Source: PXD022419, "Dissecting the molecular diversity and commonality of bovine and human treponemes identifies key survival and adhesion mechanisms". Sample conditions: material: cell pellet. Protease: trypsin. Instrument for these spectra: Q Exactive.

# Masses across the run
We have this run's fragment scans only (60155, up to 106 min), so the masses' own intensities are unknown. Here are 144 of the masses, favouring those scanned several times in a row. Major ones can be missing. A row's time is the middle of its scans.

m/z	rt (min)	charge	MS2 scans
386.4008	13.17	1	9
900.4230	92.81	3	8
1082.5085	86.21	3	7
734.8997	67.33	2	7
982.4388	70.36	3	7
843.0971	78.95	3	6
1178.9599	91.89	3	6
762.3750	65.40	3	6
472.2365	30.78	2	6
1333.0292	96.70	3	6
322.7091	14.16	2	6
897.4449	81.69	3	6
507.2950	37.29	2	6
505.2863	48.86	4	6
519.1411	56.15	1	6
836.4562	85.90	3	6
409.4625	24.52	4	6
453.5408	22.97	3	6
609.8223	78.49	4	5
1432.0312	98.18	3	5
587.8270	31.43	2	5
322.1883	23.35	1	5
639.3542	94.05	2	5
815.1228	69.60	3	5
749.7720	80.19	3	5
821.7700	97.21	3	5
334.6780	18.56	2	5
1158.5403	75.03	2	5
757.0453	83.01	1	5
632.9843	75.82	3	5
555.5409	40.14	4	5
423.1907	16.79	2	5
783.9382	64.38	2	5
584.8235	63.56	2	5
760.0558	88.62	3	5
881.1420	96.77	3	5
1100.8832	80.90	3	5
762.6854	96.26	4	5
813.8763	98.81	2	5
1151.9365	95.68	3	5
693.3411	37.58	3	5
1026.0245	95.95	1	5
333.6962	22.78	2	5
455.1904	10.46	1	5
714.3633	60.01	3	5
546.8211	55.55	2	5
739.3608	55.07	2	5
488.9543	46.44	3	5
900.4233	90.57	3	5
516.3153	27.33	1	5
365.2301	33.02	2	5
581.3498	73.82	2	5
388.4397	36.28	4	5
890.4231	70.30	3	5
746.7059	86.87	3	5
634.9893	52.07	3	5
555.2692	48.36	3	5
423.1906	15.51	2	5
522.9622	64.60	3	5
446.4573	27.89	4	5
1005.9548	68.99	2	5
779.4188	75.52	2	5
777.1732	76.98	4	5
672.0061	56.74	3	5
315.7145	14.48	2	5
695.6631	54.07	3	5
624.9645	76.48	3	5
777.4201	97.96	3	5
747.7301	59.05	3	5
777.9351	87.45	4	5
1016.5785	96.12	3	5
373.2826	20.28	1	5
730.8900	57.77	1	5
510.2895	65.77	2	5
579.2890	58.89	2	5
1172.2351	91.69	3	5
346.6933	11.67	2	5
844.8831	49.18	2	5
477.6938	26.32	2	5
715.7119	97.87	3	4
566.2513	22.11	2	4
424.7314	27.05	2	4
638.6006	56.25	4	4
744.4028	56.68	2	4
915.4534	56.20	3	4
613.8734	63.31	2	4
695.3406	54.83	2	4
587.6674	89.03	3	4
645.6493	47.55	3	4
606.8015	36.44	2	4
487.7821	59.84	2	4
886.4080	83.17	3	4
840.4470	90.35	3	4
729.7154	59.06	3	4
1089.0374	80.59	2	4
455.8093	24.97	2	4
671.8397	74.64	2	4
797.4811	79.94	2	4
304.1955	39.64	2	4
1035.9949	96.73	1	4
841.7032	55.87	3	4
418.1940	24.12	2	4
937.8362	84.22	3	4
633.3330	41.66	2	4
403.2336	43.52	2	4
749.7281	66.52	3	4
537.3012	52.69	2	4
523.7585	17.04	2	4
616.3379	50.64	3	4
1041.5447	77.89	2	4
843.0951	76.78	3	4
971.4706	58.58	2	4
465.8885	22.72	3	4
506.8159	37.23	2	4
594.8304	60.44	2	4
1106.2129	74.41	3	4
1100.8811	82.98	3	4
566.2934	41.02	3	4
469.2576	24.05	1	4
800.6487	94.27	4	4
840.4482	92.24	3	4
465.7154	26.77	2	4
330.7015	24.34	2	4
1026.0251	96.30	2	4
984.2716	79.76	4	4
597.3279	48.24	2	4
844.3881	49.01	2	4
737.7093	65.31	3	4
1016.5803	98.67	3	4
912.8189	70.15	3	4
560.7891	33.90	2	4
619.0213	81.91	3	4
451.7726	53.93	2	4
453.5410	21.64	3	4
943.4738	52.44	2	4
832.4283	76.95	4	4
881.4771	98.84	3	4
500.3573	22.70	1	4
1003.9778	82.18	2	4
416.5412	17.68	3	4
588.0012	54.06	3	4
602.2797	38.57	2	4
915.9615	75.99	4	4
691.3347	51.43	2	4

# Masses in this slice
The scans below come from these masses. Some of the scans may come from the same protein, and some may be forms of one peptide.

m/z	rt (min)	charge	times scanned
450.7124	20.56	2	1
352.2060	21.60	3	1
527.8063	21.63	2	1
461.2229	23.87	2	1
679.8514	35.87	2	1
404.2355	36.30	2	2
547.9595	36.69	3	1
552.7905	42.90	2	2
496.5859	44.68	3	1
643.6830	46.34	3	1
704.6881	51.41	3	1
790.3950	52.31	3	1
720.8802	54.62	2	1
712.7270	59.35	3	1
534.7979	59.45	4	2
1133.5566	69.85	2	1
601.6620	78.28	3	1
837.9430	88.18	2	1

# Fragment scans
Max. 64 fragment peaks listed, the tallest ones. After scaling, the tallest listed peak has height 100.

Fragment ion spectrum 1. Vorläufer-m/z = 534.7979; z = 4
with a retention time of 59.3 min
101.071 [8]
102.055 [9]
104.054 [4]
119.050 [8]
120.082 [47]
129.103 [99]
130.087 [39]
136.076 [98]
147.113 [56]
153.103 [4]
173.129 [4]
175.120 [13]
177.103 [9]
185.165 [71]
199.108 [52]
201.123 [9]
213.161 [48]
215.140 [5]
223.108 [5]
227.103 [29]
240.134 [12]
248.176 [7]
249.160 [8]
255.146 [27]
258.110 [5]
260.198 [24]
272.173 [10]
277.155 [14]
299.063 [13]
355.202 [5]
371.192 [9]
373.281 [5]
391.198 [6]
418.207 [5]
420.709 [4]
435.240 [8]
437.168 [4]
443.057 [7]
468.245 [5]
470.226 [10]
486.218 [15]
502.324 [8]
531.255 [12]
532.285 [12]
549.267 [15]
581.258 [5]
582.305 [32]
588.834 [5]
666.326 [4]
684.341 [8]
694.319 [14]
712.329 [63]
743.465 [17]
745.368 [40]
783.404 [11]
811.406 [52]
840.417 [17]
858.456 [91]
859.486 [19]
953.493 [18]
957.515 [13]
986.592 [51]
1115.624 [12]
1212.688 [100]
Annotation: 147.113 y1 +K, 260.198 y2 +I, 373.281 y3 +I, 502.324 y4 +E, 743.465 y6 +LQ, 986.592 y8 +KD, 1115.624 y9 +E, 1212.688 y10 +P, 391.198 b3 +KFD, 549.267 b5 +AS, 712.329 b6 +Y, 811.406 b7 +V, 129.103 y1-H2O, 130.087 y1-NH3, 223.108 b4-NH3++, 531.255 b5-H2O, 694.319 b6-H2O, 248.176 a2, 684.341 a6, 783.404 a7, 185.165 VI-CO internal, 199.108 PE-CO internal, 213.161 VI internal, 227.103 PE internal, 258.110 QE internal, 371.192 LQE internal, 437.168 DASY internal, 470.226 PEKD internal, 486.218 DLQE internal, 101.071 immonium Q, 102.055 immonium E, 120.082 immonium F, 136.076 immonium Y
ID: KFDASYVIPEKDLQEIIK, probability 99%
Protein: NADPH-dependent oxidoreductase (FUT82_01055, A0AAF1DBH7, Treponema phagedenis)

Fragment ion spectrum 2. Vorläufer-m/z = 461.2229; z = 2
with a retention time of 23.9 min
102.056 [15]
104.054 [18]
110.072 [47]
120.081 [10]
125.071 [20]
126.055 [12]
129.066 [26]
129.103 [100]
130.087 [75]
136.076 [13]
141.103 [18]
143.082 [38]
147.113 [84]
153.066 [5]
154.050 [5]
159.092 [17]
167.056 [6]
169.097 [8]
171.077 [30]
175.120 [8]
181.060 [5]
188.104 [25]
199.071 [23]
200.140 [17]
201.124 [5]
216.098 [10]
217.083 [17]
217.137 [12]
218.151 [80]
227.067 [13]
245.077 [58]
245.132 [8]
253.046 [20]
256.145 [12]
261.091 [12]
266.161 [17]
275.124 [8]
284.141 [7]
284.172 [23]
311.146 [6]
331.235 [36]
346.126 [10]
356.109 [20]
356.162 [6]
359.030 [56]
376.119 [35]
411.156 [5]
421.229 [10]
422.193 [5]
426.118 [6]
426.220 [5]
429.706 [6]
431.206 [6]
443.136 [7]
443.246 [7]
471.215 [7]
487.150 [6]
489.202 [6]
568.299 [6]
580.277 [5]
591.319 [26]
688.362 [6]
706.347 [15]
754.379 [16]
Annotation: 147.113 y1 +K, 218.151 y2 +A, 331.235 y3 +L, 591.319 y5 +EM, 706.347 y6 +D, 216.098 b2 +NT, 129.103 y1-H2O, 130.087 y1-NH3, 200.140 y2-H2O, 201.124 y2-NH3, 199.071 b2-NH3, 188.104 a2, 346.126 TDE internal, 376.119 DEM internal, 489.202 DEML internal, 102.056 immonium E, 104.054 immonium M
ID: NTDEMLAK, probability 99%
Protein: NADPH-dependent oxidoreductase (FUT82_01055, A0AAF1DBH7, Treponema phagedenis)

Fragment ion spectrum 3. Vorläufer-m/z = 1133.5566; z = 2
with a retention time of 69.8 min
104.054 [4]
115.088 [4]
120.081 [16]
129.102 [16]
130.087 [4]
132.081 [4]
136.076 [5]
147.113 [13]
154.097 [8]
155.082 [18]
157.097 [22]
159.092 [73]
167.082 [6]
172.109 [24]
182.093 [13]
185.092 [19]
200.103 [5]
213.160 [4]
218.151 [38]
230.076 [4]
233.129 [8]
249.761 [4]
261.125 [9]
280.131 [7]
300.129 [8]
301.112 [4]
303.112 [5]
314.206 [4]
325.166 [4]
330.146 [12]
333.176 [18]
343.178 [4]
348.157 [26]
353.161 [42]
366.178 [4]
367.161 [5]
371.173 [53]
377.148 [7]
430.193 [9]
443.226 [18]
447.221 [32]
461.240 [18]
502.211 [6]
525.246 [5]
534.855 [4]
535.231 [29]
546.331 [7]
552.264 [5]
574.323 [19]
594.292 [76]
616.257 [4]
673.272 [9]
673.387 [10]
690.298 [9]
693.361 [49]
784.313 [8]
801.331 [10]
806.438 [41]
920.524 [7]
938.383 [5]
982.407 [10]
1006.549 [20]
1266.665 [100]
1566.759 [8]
Annotation: 147.113 y1 +K, 218.151 y2 +A, 333.176 y3 +D, 447.221 y4 +N, 594.292 y5 +F, 693.361 y6 +V, 806.438 y7 +I, 1006.549 y9 +SI, 1266.665 y11 +PY, 200.103 b2 +QA, 129.102 y1-H2O, 130.087 y1-NH3, 430.193 y4-NH3, 182.093 b2-H2O, 280.131 b3-NH3, 366.178 b4-H2O, 367.161 b4-NH3, 552.264 b5-H2O, 982.407 b9-H2O, 172.109 a2, 157.097 PS-CO internal, 167.082 PS-H2O internal, 185.092 PS internal, 213.160 IV internal, 230.076 ND internal, 233.129 PY-CO internal, 261.125 PY internal, 300.129 NGQ internal, 301.112 NDA internal, 303.112 MNG internal, 314.206 SII internal, 330.146 PYS-H2O internal, 348.157 PYS internal, 353.161 PSW-H2O internal, 371.173 PSW internal, 377.148 FND internal, 461.240 PYSI internal, 502.211 PSWM internal, 574.323 PYSII internal, 616.257 PSWMN internal, 104.054 immonium M, 120.081 immonium F, 136.076 immonium Y, 159.092 immonium W
ID: QAPSWMNGQPYSIIVFNDAK, probability 99%
Protein: NADPH-dependent oxidoreductase (FUT82_01055, A0AAF1DBH7, Treponema phagedenis)

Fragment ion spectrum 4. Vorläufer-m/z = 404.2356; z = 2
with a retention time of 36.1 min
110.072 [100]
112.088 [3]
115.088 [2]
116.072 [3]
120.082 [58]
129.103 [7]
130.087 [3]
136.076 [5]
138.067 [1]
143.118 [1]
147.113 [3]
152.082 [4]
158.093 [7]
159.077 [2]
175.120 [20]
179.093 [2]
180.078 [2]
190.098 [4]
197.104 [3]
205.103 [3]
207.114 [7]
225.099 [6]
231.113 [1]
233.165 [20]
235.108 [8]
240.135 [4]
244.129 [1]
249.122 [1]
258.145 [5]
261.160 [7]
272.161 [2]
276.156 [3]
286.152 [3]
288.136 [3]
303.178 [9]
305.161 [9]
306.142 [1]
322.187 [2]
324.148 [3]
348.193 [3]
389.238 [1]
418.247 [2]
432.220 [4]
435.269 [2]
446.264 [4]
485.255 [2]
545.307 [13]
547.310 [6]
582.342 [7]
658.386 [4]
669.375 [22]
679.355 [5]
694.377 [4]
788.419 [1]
Annotation: 147.113 y1 +K, 276.156 y2 +E, 389.238 y3 +L, 446.264 y4 +G, 547.310 y5 +T, 694.377 y6 +F, 261.160 b2 +IF, 129.103 y1-H2O, 130.087 y1-NH3, 258.145 y2-H2O, 233.165 a2, 272.161 TGL internal, 120.082 immonium F
ID: IFTGLEK, probability 95%
Protein: Lipoprotein LPP20-like domain-containing protein (FUT82_13785, A0A0B7GUR4, Treponema phagedenis)

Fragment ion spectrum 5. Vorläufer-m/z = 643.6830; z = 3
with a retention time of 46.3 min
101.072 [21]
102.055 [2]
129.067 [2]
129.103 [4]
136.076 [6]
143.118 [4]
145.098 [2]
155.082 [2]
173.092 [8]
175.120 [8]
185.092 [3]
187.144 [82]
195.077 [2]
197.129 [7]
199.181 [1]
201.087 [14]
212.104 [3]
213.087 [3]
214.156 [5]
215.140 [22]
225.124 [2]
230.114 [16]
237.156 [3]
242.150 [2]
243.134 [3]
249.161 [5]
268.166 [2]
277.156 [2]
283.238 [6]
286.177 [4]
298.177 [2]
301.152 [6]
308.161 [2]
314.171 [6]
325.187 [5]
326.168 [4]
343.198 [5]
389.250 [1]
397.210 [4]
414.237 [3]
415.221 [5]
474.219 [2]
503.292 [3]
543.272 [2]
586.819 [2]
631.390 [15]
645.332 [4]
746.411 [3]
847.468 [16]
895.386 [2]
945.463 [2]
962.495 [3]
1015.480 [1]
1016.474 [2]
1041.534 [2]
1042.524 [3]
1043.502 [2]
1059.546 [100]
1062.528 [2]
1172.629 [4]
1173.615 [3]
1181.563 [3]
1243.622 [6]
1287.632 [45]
Annotation: 175.120 y1 +R, 389.250 y3 +TI, 503.292 y4 +N, 631.390 y5 +K, 746.411 y6 +D, 847.468 y7 +T, 962.495 y8 +D, 1059.546 y9 +P, 1172.629 y10 +I, 586.819 y10++, 215.140 b2 +TI, 286.177 b3 +A, 415.221 b4 +E, 945.463 y8-NH3, 1041.534 y9-H2O, 1042.524 y9-NH3, 197.129 b2-H2O, 268.166 b3-H2O, 397.210 b4-H2O, 187.144 a2, 173.092 AE-CO internal, 185.092 PD-CO internal, 201.087 AE internal, 212.104 TQ-H2O internal, 213.087 PD internal, 214.156 QI-CO internal, 225.124 EL-H2O internal, 230.114 TQ internal, 242.150 QI internal, 243.134 EL internal, 314.171 IAE internal, 325.187 LTQ-H2O internal, 343.198 LTQ internal, 101.072 immonium Q, 102.055 immonium E
ID: TIAELTQIPDTDKNTIR, probability 99%
Protein: Lipoprotein LPP20-like domain-containing protein (FUT82_13785, A0A0B7GUR4, Treponema phagedenis)

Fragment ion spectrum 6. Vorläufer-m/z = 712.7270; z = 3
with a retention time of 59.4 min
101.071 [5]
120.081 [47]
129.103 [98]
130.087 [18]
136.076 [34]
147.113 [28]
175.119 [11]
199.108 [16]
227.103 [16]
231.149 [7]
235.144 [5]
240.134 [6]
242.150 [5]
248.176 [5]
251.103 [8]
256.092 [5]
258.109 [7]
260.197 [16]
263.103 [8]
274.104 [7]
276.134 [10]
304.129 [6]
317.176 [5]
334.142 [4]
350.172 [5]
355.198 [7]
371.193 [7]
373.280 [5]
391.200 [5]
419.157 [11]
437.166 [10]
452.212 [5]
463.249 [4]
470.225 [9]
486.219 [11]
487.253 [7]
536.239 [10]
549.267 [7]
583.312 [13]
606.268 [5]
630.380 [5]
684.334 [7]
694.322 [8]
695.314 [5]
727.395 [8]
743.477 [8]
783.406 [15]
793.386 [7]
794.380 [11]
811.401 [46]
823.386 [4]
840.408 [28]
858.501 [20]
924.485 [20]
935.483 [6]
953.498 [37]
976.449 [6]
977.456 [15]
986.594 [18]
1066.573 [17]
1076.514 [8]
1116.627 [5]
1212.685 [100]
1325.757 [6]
The same neutral mass as scan 1, in a different charge state and at about the same time. Recurring here: scan 1's b5, b7, y1, y2, y3, y6, y8 and y10.
Annotation: 147.113 y1 +K, 260.197 y2 +I, 373.280 y3 +I, 630.380 y5 +QE, 743.477 y6 +L, 858.501 y7 +D, 986.594 y8 +K, 1212.685 y10 +PE, 1325.757 y11 +I, 391.200 b3 +KFD, 549.267 b5 +AS, 811.401 b7 +YV, 924.485 b8 +I, 129.103 y1-H2O, 130.087 y1-NH3, 694.322 b6-H2O, 695.314 b6-NH3, 793.386 b7-H2O, 794.380 b7-NH3, 248.176 a2, 783.406 a7, 199.108 PE-CO internal, 227.103 PE internal, 242.150 LQ internal, 251.103 SY internal, 256.092 DAS-H2O internal, 258.109 QE internal, 263.103 FD internal, 274.104 DAS internal, 334.142 FDA internal, 350.172 SYV internal, 355.198 PEK internal, 371.193 LQE internal, 437.166 DASY internal, 470.225 PEKD internal, 486.219 DLQE internal, 583.312 PEKDL internal, 101.071 immonium Q, 120.081 immonium F, 136.076 immonium Y
ID: KFDASYVIPEKDLQEIIK, probability 99%
Protein: NADPH-dependent oxidoreductase (FUT82_01055, A0AAF1DBH7, Treponema phagedenis)

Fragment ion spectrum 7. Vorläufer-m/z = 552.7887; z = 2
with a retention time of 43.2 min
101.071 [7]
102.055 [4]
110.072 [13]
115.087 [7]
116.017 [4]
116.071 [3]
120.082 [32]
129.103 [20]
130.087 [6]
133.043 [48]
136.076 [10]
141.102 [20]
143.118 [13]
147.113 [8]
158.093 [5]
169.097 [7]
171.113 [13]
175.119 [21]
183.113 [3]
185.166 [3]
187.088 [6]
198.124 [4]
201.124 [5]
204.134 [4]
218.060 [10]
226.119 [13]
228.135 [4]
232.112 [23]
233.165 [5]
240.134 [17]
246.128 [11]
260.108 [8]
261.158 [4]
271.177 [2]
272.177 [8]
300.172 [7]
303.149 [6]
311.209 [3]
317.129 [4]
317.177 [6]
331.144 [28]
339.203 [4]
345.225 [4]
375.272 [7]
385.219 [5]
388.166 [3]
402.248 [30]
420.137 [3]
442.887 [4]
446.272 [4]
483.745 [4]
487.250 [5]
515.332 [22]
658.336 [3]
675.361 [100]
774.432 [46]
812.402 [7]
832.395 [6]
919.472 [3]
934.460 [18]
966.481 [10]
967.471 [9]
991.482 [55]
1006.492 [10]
Annotation: 175.119 y1 +R, 345.225 y3 +GI, 402.248 y4 +G, 515.332 y5 +I, 675.361 y6 +C[+57.0215], 774.432 y7 +V, 934.460 y8 +C[+57.0215], 991.482 y9 +G, 171.113 b2 +LG, 331.144 b3 +C[+57.0215], 158.093 y1-NH3, 271.177 y2-NH3, 385.219 y4-NH3, 658.336 y6-NH3, 143.118 a2, 303.149 a3, 218.060 GC[+57.0215] internal, 228.135 IGG internal, 232.112 C[+57.0215]V-CO internal, 260.108 C[+57.0215]V internal, 317.129 GC[+57.0215]V internal, 388.166 C[+57.0215]IGG internal, 420.137 C[+57.0215]VC[+57.0215] internal, 133.043 immonium C(cam)
ID: LGC[+57.0215]VC[+57.0215]IGGIR, probability 99%
Protein: NADPH-dependent oxidoreductase (FUT82_01055, A0AAF1DBH7, Treponema phagedenis)

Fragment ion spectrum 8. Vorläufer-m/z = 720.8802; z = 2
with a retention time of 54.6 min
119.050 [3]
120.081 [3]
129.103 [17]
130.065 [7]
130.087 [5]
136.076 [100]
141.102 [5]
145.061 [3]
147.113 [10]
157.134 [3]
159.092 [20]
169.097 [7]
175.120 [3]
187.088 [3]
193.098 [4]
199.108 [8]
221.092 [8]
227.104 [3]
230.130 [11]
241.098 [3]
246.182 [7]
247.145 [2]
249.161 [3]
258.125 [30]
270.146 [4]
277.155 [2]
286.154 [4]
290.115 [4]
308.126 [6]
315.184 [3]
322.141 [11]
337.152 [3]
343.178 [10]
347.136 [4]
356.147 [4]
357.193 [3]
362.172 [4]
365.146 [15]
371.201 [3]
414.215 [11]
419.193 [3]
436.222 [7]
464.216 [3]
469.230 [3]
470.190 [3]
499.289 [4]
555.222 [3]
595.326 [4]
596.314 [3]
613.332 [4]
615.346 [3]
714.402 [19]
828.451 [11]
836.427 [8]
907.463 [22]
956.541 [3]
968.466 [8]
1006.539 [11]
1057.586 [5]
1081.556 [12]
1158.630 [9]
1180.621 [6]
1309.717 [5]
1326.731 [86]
Annotation: 175.120 y1 +R, 836.427 y7, 907.463 y8 +A, 1006.539 y9 +V, 322.141 b3 +SAY, 136.076 immonium Y
ID: SAYLVAAENAIYR, probability 90%
Protein: Lipoprotein LPP20-like domain-containing protein (FUT82_13785, A0A0B7GUR4, Treponema phagedenis)
Likely also present: SGYGVWAIPATTKNPEEIVK/3 at m/z 720.72, with 145.061 b2, 147.113 y1, 246.182 y2, 308.126 b3, 365.146 b4, 464.216 b5, 714.402 y6, 828.451 y7, 956.541 y8, 1057.586 y9, 1326.731 y12

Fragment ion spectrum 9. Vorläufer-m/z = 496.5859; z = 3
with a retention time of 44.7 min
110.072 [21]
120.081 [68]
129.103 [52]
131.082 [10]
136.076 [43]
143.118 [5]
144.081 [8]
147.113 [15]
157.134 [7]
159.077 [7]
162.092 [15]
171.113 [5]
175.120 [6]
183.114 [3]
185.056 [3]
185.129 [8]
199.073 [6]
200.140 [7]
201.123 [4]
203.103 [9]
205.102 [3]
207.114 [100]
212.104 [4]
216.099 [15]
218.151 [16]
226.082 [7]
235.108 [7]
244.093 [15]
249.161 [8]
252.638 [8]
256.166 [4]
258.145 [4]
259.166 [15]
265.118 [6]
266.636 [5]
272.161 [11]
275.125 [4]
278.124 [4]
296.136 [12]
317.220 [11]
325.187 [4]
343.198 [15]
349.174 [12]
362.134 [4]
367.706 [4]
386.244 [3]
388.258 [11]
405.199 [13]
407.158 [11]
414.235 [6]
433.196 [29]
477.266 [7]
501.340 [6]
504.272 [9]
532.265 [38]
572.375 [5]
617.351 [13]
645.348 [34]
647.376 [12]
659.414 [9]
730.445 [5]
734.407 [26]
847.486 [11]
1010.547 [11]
Annotation: 147.113 y1 +K, 349.174 y3 +SD, 477.266 y4 +K, 647.376 y6 +GL, 734.407 y7 +S, 367.706 y7++, 847.486 y8 +L, 1010.547 y9 +Y, 235.108 b2 +SF, 129.103 y1-H2O, 207.114 a2, 258.145 LSG internal, 407.158 NEY internal, 120.081 immonium F, 136.076 immonium Y
ID: SFNEYLSGLKSDK, probability 99%
Protein: Lipoprotein LPP20-like domain-containing protein (FUT82_13785, A0A0B7GUR4, Treponema phagedenis)
Likely also present: SAHHVLLASALAVAK/3 at m/z 496.63, with 159.077 b2, 218.151 y2, 296.136 b3, 317.220 y3, 388.258 y4, 433.196 b4, 501.340 y5, 532.265 b5, 572.375 y6, 645.348 b6, 659.414 y7, 730.445 y8

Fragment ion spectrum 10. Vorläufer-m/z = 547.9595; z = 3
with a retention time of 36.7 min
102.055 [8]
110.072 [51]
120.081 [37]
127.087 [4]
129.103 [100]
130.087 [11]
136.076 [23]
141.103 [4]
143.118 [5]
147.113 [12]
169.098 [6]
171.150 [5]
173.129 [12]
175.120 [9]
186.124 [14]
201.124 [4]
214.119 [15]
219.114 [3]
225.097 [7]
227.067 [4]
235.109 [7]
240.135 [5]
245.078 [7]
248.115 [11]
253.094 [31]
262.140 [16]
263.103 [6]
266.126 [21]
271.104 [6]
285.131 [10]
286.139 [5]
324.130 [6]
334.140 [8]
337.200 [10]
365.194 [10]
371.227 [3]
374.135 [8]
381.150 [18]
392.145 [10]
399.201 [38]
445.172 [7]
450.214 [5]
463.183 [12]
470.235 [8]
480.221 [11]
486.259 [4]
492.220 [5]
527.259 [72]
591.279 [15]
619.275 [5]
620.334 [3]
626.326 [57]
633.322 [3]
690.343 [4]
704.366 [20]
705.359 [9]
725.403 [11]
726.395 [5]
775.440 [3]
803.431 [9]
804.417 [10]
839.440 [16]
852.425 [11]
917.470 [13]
Annotation: 147.113 y1 +K, 262.140 y2 +D, 399.201 y3 +H, 470.235 y4 +A, 527.259 y5 +G, 626.326 y6 +V, 725.403 y7 +V, 839.440 y8 +N, 371.227 b3 +IKE, 486.259 b4 +D, 633.322 b5 +F, 704.366 b6 +A, 803.431 b7 +V, 917.470 b8 +N, 129.103 y1-H2O, 130.087 y1-NH3, 775.440 a7, 186.124 VN-CO internal, 214.119 VN internal, 219.114 FA internal, 225.097 HD-CO internal, 227.067 ED-H2O internal, 235.109 DF-CO internal, 245.078 ED internal, 253.094 HD internal, 263.103 DF internal, 266.126 GAH internal, 324.130 AHD internal, 334.140 DFA internal, 365.194 VGAH internal, 374.135 EDF-H2O internal, 381.150 GAHD internal, 392.145 EDF internal, 463.183 EDFA internal, 102.055 immonium E, 110.072 immonium H, 120.081 immonium F
ID: IKEDFAVNVVGAHDK, probability 99%
Protein: NADPH-dependent oxidoreductase (FUT82_01055, A0AAF1DBH7, Treponema phagedenis)

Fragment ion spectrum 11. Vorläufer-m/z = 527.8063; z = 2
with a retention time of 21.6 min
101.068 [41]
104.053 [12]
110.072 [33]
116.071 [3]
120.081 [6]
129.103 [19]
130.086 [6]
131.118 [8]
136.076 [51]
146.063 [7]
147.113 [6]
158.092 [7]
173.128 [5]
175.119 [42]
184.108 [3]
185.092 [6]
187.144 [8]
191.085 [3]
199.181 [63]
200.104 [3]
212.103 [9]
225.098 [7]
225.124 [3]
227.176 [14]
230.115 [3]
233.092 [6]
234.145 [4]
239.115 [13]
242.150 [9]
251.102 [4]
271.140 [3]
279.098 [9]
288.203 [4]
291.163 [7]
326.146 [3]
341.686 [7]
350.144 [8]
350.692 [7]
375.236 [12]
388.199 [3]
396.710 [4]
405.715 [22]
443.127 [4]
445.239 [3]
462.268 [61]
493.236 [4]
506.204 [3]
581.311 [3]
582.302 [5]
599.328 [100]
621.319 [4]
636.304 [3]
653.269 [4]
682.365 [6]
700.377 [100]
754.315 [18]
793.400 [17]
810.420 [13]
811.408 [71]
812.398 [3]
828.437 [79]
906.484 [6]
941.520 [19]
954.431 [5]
Annotation: 175.119 y1 +R, 288.203 y2 +I, 375.236 y3 +S, 462.268 y4 +S, 599.328 y5 +H, 700.377 y6 +T, 350.692 y6++, 828.437 y7 +Q, 941.520 y8 +L, 227.176 b2 +LL, 158.092 y1-NH3, 445.239 y4-NH3, 582.302 y5-NH3, 291.163 y5-H2O++, 682.365 y6-H2O, 341.686 y6-H2O++, 810.420 y7-H2O, 811.408 y7-NH3, 405.715 y7-H2O++, 199.181 a2, 212.103 QT-H2O internal, 225.098 HS internal, 230.115 QT internal, 239.115 TH internal, 242.150 LQ internal, 326.146 THS internal, 110.072 immonium H
ID: LLQTHSSIR, probability 99%
Protein: NADPH-dependent oxidoreductase (FUT82_01055, A0AAF1DBH7, Treponema phagedenis)

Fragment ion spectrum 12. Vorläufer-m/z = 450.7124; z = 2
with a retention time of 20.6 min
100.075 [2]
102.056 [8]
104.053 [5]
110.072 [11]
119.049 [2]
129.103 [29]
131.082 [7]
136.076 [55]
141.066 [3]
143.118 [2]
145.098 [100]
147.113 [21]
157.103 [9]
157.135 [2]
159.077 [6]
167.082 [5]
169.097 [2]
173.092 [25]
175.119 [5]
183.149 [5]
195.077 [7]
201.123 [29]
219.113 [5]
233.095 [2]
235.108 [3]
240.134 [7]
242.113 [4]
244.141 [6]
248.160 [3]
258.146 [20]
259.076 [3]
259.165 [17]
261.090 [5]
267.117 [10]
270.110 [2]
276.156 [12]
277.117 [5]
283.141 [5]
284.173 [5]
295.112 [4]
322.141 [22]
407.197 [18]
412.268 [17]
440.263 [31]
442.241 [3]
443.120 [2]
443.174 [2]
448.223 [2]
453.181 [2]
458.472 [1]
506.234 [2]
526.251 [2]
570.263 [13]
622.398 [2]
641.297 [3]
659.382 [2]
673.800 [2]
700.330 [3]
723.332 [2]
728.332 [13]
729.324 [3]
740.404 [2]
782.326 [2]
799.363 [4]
Annotation: 147.113 y1 +K, 276.156 y2 +E, 407.197 y3 +M, 570.263 y4 +Y, 641.297 y5 +A, 728.332 y6 +S, 799.363 y7 +A, 173.092 b2 +TA, 129.103 y1-H2O, 258.146 y2-H2O, 277.117 y4-NH3++, 242.113 b3-H2O, 145.098 a2, 131.082 AS-CO internal, 141.066 AS-H2O internal, 159.077 AS internal, 233.095 ME-CO internal, 235.108 AY internal, 261.090 ME internal, 267.117 YM-CO internal, 295.112 YM internal, 322.141 SAY internal, 453.181 SAYM internal, 102.056 immonium E, 104.053 immonium M, 136.076 immonium Y
ID: TASAYMEK, probability 99%
Protein: Lipoprotein LPP20-like domain-containing protein (FUT82_13785, A0A0B7GUR4, Treponema phagedenis)

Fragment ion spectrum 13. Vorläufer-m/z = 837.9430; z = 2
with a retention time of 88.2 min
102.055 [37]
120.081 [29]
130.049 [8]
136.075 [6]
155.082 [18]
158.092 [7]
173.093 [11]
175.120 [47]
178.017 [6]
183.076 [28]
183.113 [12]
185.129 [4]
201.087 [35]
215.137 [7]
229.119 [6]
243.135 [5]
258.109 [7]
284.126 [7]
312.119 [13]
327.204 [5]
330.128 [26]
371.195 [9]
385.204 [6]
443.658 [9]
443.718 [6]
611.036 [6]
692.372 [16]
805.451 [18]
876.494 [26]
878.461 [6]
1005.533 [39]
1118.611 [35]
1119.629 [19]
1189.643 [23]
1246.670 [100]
Annotation: 175.120 y1 +R, 692.372 y6, 805.451 y7 +L, 876.494 y8 +A, 1005.533 y9 +E, 1118.611 y10 +L, 1189.643 y11 +A, 1246.670 y12 +G, 201.087 b2 +EA, 330.128 b3 +E, 158.092 y1-NH3, 183.076 b2-H2O, 312.119 b3-H2O, 102.055 a1, 173.093 a2, 185.129 AL internal, 215.137 LE-CO internal, 229.119 EV internal, 243.135 LE internal, 327.204 ALAA internal, 385.204 ALEA internal, 120.081 immonium F
ID: EAEVGALEALAAIFDR, probability 99%
Protein: Lipoprotein LPP20-like domain-containing protein (FUT82_13785, A0A0B7GUR4, Treponema phagedenis)

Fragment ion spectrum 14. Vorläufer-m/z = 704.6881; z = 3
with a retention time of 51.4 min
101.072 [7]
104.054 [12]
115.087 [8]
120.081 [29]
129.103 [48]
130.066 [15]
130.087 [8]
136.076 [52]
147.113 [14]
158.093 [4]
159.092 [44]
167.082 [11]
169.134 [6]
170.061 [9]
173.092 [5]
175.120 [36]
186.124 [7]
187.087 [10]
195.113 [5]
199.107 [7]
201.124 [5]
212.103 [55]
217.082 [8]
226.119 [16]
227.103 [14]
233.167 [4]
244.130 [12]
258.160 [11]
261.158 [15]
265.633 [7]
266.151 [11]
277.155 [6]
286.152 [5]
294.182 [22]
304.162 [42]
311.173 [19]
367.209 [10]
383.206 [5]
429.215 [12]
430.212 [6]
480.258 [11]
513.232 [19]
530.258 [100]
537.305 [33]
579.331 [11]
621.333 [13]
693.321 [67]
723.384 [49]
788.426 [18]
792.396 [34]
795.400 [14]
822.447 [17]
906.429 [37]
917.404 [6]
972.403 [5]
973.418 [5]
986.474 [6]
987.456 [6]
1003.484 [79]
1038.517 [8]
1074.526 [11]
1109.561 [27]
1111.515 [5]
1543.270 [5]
Annotation: 175.120 y1 +R, 304.162 y2 +E, 530.258 y4 +PE, 265.633 y4++, 693.321 y5 +Y, 792.396 y6 +V, 906.429 y7 +N, 1003.484 y8 +P, 1074.526 y9 +A, 244.130 b2 +KD, 537.305 b5 +PPV, 723.384 b6 +W, 822.447 b7 +V, 1038.517 b9 +TD, 1109.561 b10 +A, 158.093 y1-NH3, 286.152 y2-H2O, 513.232 y4-NH3, 226.119 b2-H2O, 227.103 b2-NH3, 195.113 PP internal, 201.124 VT internal, 212.103 PN internal, 217.082 TD internal, 294.182 PPV internal, 311.173 PNV internal, 383.206 PVW internal, 480.258 PPVW internal, 579.331 PPVWV internal, 136.076 immonium Y, 159.092 immonium W
ID: KDPPVWVTDAPNVYPEER, probability 99%
Protein: Lipoprotein LPP20-like domain-containing protein (FUT82_13785, A0A0B7GUR4, Treponema phagedenis)

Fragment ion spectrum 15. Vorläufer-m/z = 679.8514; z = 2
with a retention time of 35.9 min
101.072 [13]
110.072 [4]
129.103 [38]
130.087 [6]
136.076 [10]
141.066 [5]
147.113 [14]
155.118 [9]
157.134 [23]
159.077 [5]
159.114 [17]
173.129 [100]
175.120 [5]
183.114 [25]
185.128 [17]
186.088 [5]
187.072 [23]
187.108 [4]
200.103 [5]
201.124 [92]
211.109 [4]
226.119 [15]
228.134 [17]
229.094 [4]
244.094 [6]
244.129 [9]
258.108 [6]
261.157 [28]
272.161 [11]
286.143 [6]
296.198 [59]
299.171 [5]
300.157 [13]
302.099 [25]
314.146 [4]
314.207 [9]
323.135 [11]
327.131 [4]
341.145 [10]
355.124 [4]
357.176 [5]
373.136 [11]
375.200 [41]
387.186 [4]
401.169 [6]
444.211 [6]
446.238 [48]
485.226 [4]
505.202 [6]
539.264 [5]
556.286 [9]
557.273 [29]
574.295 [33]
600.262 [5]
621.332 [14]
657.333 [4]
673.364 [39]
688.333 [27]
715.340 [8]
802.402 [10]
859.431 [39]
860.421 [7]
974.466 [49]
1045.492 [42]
Annotation: 147.113 y1 +K, 261.157 y2 +N, 375.200 y3 +N, 446.238 y4 +A, 574.295 y5 +Q, 673.364 y6 +V, 802.402 y7 +E, 859.431 y8 +G, 974.466 y9 +D, 1045.492 y10 +A, 201.124 b2 +LS, 314.207 b3 +L, 129.103 y1-H2O, 130.087 y1-NH3, 244.129 y2-NH3, 557.273 y5-NH3, 183.114 b2-H2O, 296.198 b3-H2O, 173.129 a2, 157.134 LA-CO internal, 159.077 AD-CO internal, 185.128 LA internal, 186.088 AN internal, 187.072 AD internal, 200.103 QA internal, 228.134 VQ internal, 229.094 NN internal, 244.094 ADG internal, 272.161 SLA internal, 286.143 GEV internal, 299.171 VQA internal, 300.157 LAD internal, 302.099 DGE internal, 314.146 QAN internal, 357.176 EVQ internal, 373.136 ADGE internal, 387.186 SLAD internal, 401.169 DGEV internal, 101.072 immonium Q
ID: LSLADGEVQANNK, probability 99%
Protein: Lipoprotein LPP20-like domain-containing protein (FUT82_13785, A0A0B7GUR4, Treponema phagedenis)

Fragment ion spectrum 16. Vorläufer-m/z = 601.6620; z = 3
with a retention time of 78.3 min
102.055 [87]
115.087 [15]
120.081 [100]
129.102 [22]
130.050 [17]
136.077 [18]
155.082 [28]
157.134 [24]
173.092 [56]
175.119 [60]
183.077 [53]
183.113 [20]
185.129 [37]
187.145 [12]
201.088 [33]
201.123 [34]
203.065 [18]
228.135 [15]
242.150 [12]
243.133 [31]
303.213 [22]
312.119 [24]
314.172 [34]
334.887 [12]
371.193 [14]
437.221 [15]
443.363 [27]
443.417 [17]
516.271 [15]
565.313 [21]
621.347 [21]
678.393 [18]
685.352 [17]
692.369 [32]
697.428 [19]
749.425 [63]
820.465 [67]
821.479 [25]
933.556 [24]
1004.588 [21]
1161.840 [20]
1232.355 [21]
Against scan 13, the neutral mass is about 128.09 Da heavier. Shared peaks include that scan's b2. Moved by the same mass: that scan's y1 to 303.213 (y2 here), y6 to 820.465 (y7 here), y7 to 933.556 (y8 here), y8 to 1004.588 (y9 here).
Annotation: 303.213 y2 +RK, 565.313 y4 +FD, 678.393 y5 +I, 749.425 y6 +A, 820.465 y7 +A, 933.556 y8 +L, 1004.588 y9 +A, 201.088 b2 +EA, 129.102 y1-H2O, 183.077 b2-H2O, 312.119 b3-H2O, 102.055 a1, 173.092 a2, 157.134 AL-CO internal, 185.129 AL internal, 228.135 VGA internal, 242.150 GAL internal, 243.133 LE internal, 314.172 ALE internal, 371.193 GALE internal, 120.081 immonium F
ID: EAEVGALEALAAIFDRK, probability 99%
Protein: Lipoprotein LPP20-like domain-containing protein (FUT82_13785, A0A0B7GUR4, Treponema phagedenis)

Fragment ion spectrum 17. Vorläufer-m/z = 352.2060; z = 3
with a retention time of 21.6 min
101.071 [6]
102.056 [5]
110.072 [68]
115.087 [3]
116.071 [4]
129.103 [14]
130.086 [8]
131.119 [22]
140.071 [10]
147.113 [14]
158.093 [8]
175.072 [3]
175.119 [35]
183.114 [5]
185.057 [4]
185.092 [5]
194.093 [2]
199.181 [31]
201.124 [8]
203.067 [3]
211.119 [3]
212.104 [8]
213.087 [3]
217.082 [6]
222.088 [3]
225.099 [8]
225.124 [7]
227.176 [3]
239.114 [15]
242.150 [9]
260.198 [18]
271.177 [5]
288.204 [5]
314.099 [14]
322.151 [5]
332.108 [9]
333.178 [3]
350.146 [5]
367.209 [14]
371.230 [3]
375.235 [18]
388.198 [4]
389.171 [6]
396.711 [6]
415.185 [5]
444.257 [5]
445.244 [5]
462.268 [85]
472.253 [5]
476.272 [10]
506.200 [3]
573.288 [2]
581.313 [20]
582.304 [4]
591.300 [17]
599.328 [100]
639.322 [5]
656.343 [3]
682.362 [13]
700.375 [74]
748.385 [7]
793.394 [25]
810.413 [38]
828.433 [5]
Same neutral mass as scan 11, at another charge and at about the same time. Recurring here: that scan's b2, y1, y2, y3, y4, y5, y6 and y7.
Annotation: 175.119 y1 +R, 288.204 y2 +I, 375.235 y3 +S, 462.268 y4 +S, 599.328 y5 +H, 700.375 y6 +T, 828.433 y7 +Q, 227.176 b2 +LL, 158.093 y1-NH3, 271.177 y2-NH3, 444.257 y4-H2O, 445.244 y4-NH3, 581.313 y5-H2O, 582.304 y5-NH3, 682.362 y6-H2O, 199.181 a2, 175.072 SS internal, 183.114 SI-H2O internal, 201.124 SI internal, 211.119 TH-CO internal, 225.099 HS internal, 239.114 TH internal, 242.150 LQ internal, 101.071 immonium Q, 110.072 immonium H
ID: LLQTHSSIR, probability 99%
Protein: NADPH-dependent oxidoreductase (FUT82_01055, A0AAF1DBH7, Treponema phagedenis)

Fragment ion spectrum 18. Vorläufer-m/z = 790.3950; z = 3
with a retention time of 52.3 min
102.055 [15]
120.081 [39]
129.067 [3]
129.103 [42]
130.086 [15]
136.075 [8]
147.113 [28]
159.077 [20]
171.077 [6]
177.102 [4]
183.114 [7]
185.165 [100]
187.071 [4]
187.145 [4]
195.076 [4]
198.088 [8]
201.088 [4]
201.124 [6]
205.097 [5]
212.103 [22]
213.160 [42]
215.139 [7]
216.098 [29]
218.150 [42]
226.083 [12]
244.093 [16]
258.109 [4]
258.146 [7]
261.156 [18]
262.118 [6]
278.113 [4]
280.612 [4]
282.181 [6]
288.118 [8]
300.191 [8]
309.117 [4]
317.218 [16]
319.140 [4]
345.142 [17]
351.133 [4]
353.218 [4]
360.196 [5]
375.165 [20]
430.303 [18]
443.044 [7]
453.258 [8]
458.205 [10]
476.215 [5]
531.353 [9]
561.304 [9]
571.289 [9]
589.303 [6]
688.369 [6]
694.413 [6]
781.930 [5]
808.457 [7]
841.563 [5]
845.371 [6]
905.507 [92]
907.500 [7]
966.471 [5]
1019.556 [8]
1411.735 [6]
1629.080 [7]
Annotation: 147.113 y1 +K, 218.150 y2 +A, 317.218 y3 +V, 430.303 y4 +L, 531.353 y5 +T, 694.413 y6 +Y, 808.457 y7 +N, 905.507 y8 +P, 453.258 y8++, 1019.556 y9 +N, 213.160 b2 +VL, 300.191 b3 +S, 129.103 y1-H2O, 130.086 y1-NH3, 201.124 y2-NH3, 282.181 b3-H2O, 353.218 b4-H2O, 185.165 a2, 159.077 SA internal, 177.102 GF-CO internal, 187.071 EG internal, 187.145 TL-CO internal, 198.088 NT-H2O internal, 201.088 AE internal, 205.097 GF internal, 212.103 NP internal, 215.139 TL internal, 216.098 NT internal, 226.083 NE-H2O internal, 244.093 NE internal, 258.109 AEG internal, 262.118 FN internal, 278.113 NY internal, 288.118 SAE internal, 319.140 GFN internal, 345.142 TNE internal, 375.165 PNY internal, 476.215 PNYT internal, 688.369 PNYTLV internal, 102.055 immonium E, 120.081 immonium F, 136.075 immonium Y
ID: VLSAEGFNTSTNENPNYTLVAK, probability 99%
Protein: Lipoprotein LPP20-like domain-containing protein (FUT82_13785, A0A0B7GUR4, Treponema phagedenis)

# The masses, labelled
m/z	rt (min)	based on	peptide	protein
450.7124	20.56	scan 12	TASAYMEK	Lipoprotein LPP20-like domain-containing protein (A0A0B7GUR4)
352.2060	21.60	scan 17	LLQTHSSIR	NADPH-dependent oxidoreductase (A0AAF1DBH7)
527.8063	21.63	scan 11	LLQTHSSIR	NADPH-dependent oxidoreductase (A0AAF1DBH7)
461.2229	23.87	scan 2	NTDEMLAK	NADPH-dependent oxidoreductase (A0AAF1DBH7)
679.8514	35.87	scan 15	LSLADGEVQANNK	Lipoprotein LPP20-like domain-containing protein (A0A0B7GUR4)
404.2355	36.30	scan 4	IFTGLEK	Lipoprotein LPP20-like domain-containing protein (A0A0B7GUR4)
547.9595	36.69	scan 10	IKEDFAVNVVGAHDK	NADPH-dependent oxidoreductase (A0AAF1DBH7)
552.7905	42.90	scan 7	LGC[+57.0215]VC[+57.0215]IGGIR	NADPH-dependent oxidoreductase (A0AAF1DBH7)
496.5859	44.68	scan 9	SFNEYLSGLKSDK	Lipoprotein LPP20-like domain-containing protein (A0A0B7GUR4)
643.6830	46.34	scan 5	TIAELTQIPDTDKNTIR	Lipoprotein LPP20-like domain-containing protein (A0A0B7GUR4)
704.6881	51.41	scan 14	KDPPVWVTDAPNVYPEER	Lipoprotein LPP20-like domain-containing protein (A0A0B7GUR4)
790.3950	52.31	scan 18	VLSAEGFNTSTNENPNYTLVAK	Lipoprotein LPP20-like domain-containing protein (A0A0B7GUR4)
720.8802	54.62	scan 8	SAYLVAAENAIYR	Lipoprotein LPP20-like domain-containing protein (A0A0B7GUR4)
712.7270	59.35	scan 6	KFDASYVIPEKDLQEIIK	NADPH-dependent oxidoreductase (A0AAF1DBH7)
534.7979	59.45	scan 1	KFDASYVIPEKDLQEIIK	NADPH-dependent oxidoreductase (A0AAF1DBH7)
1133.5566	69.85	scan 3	QAPSWMNGQPYSIIVFNDAK	NADPH-dependent oxidoreductase (A0AAF1DBH7)
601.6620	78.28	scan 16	EAEVGALEALAAIFDRK	Lipoprotein LPP20-like domain-containing protein (A0A0B7GUR4)
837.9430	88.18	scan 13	EAEVGALEALAAIFDR	Lipoprotein LPP20-like domain-containing protein (A0A0B7GUR4)

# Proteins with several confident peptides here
- Scans 1, 2, 3, 6, 7, 10, 11 and 17: 6 peptides of NADPH-dependent oxidoreductase (FUT82_01055, A0AAF1DBH7, Treponema phagedenis). These scans cover residues 7-33, 37-71, 133-142 and 237-244 of its 251 residues.
- Scans 4, 5, 8, 9, 12, 13, 14, 15, 16 and 18: 10 peptides of Lipoprotein LPP20-like domain-containing protein (FUT82_13785, A0A0B7GUR4, Treponema phagedenis). These scans cover residues 28-45, 58-74, 143-150, 157-173, 180-192, 248-282, 323-329 and 338-350 of its 350 residues.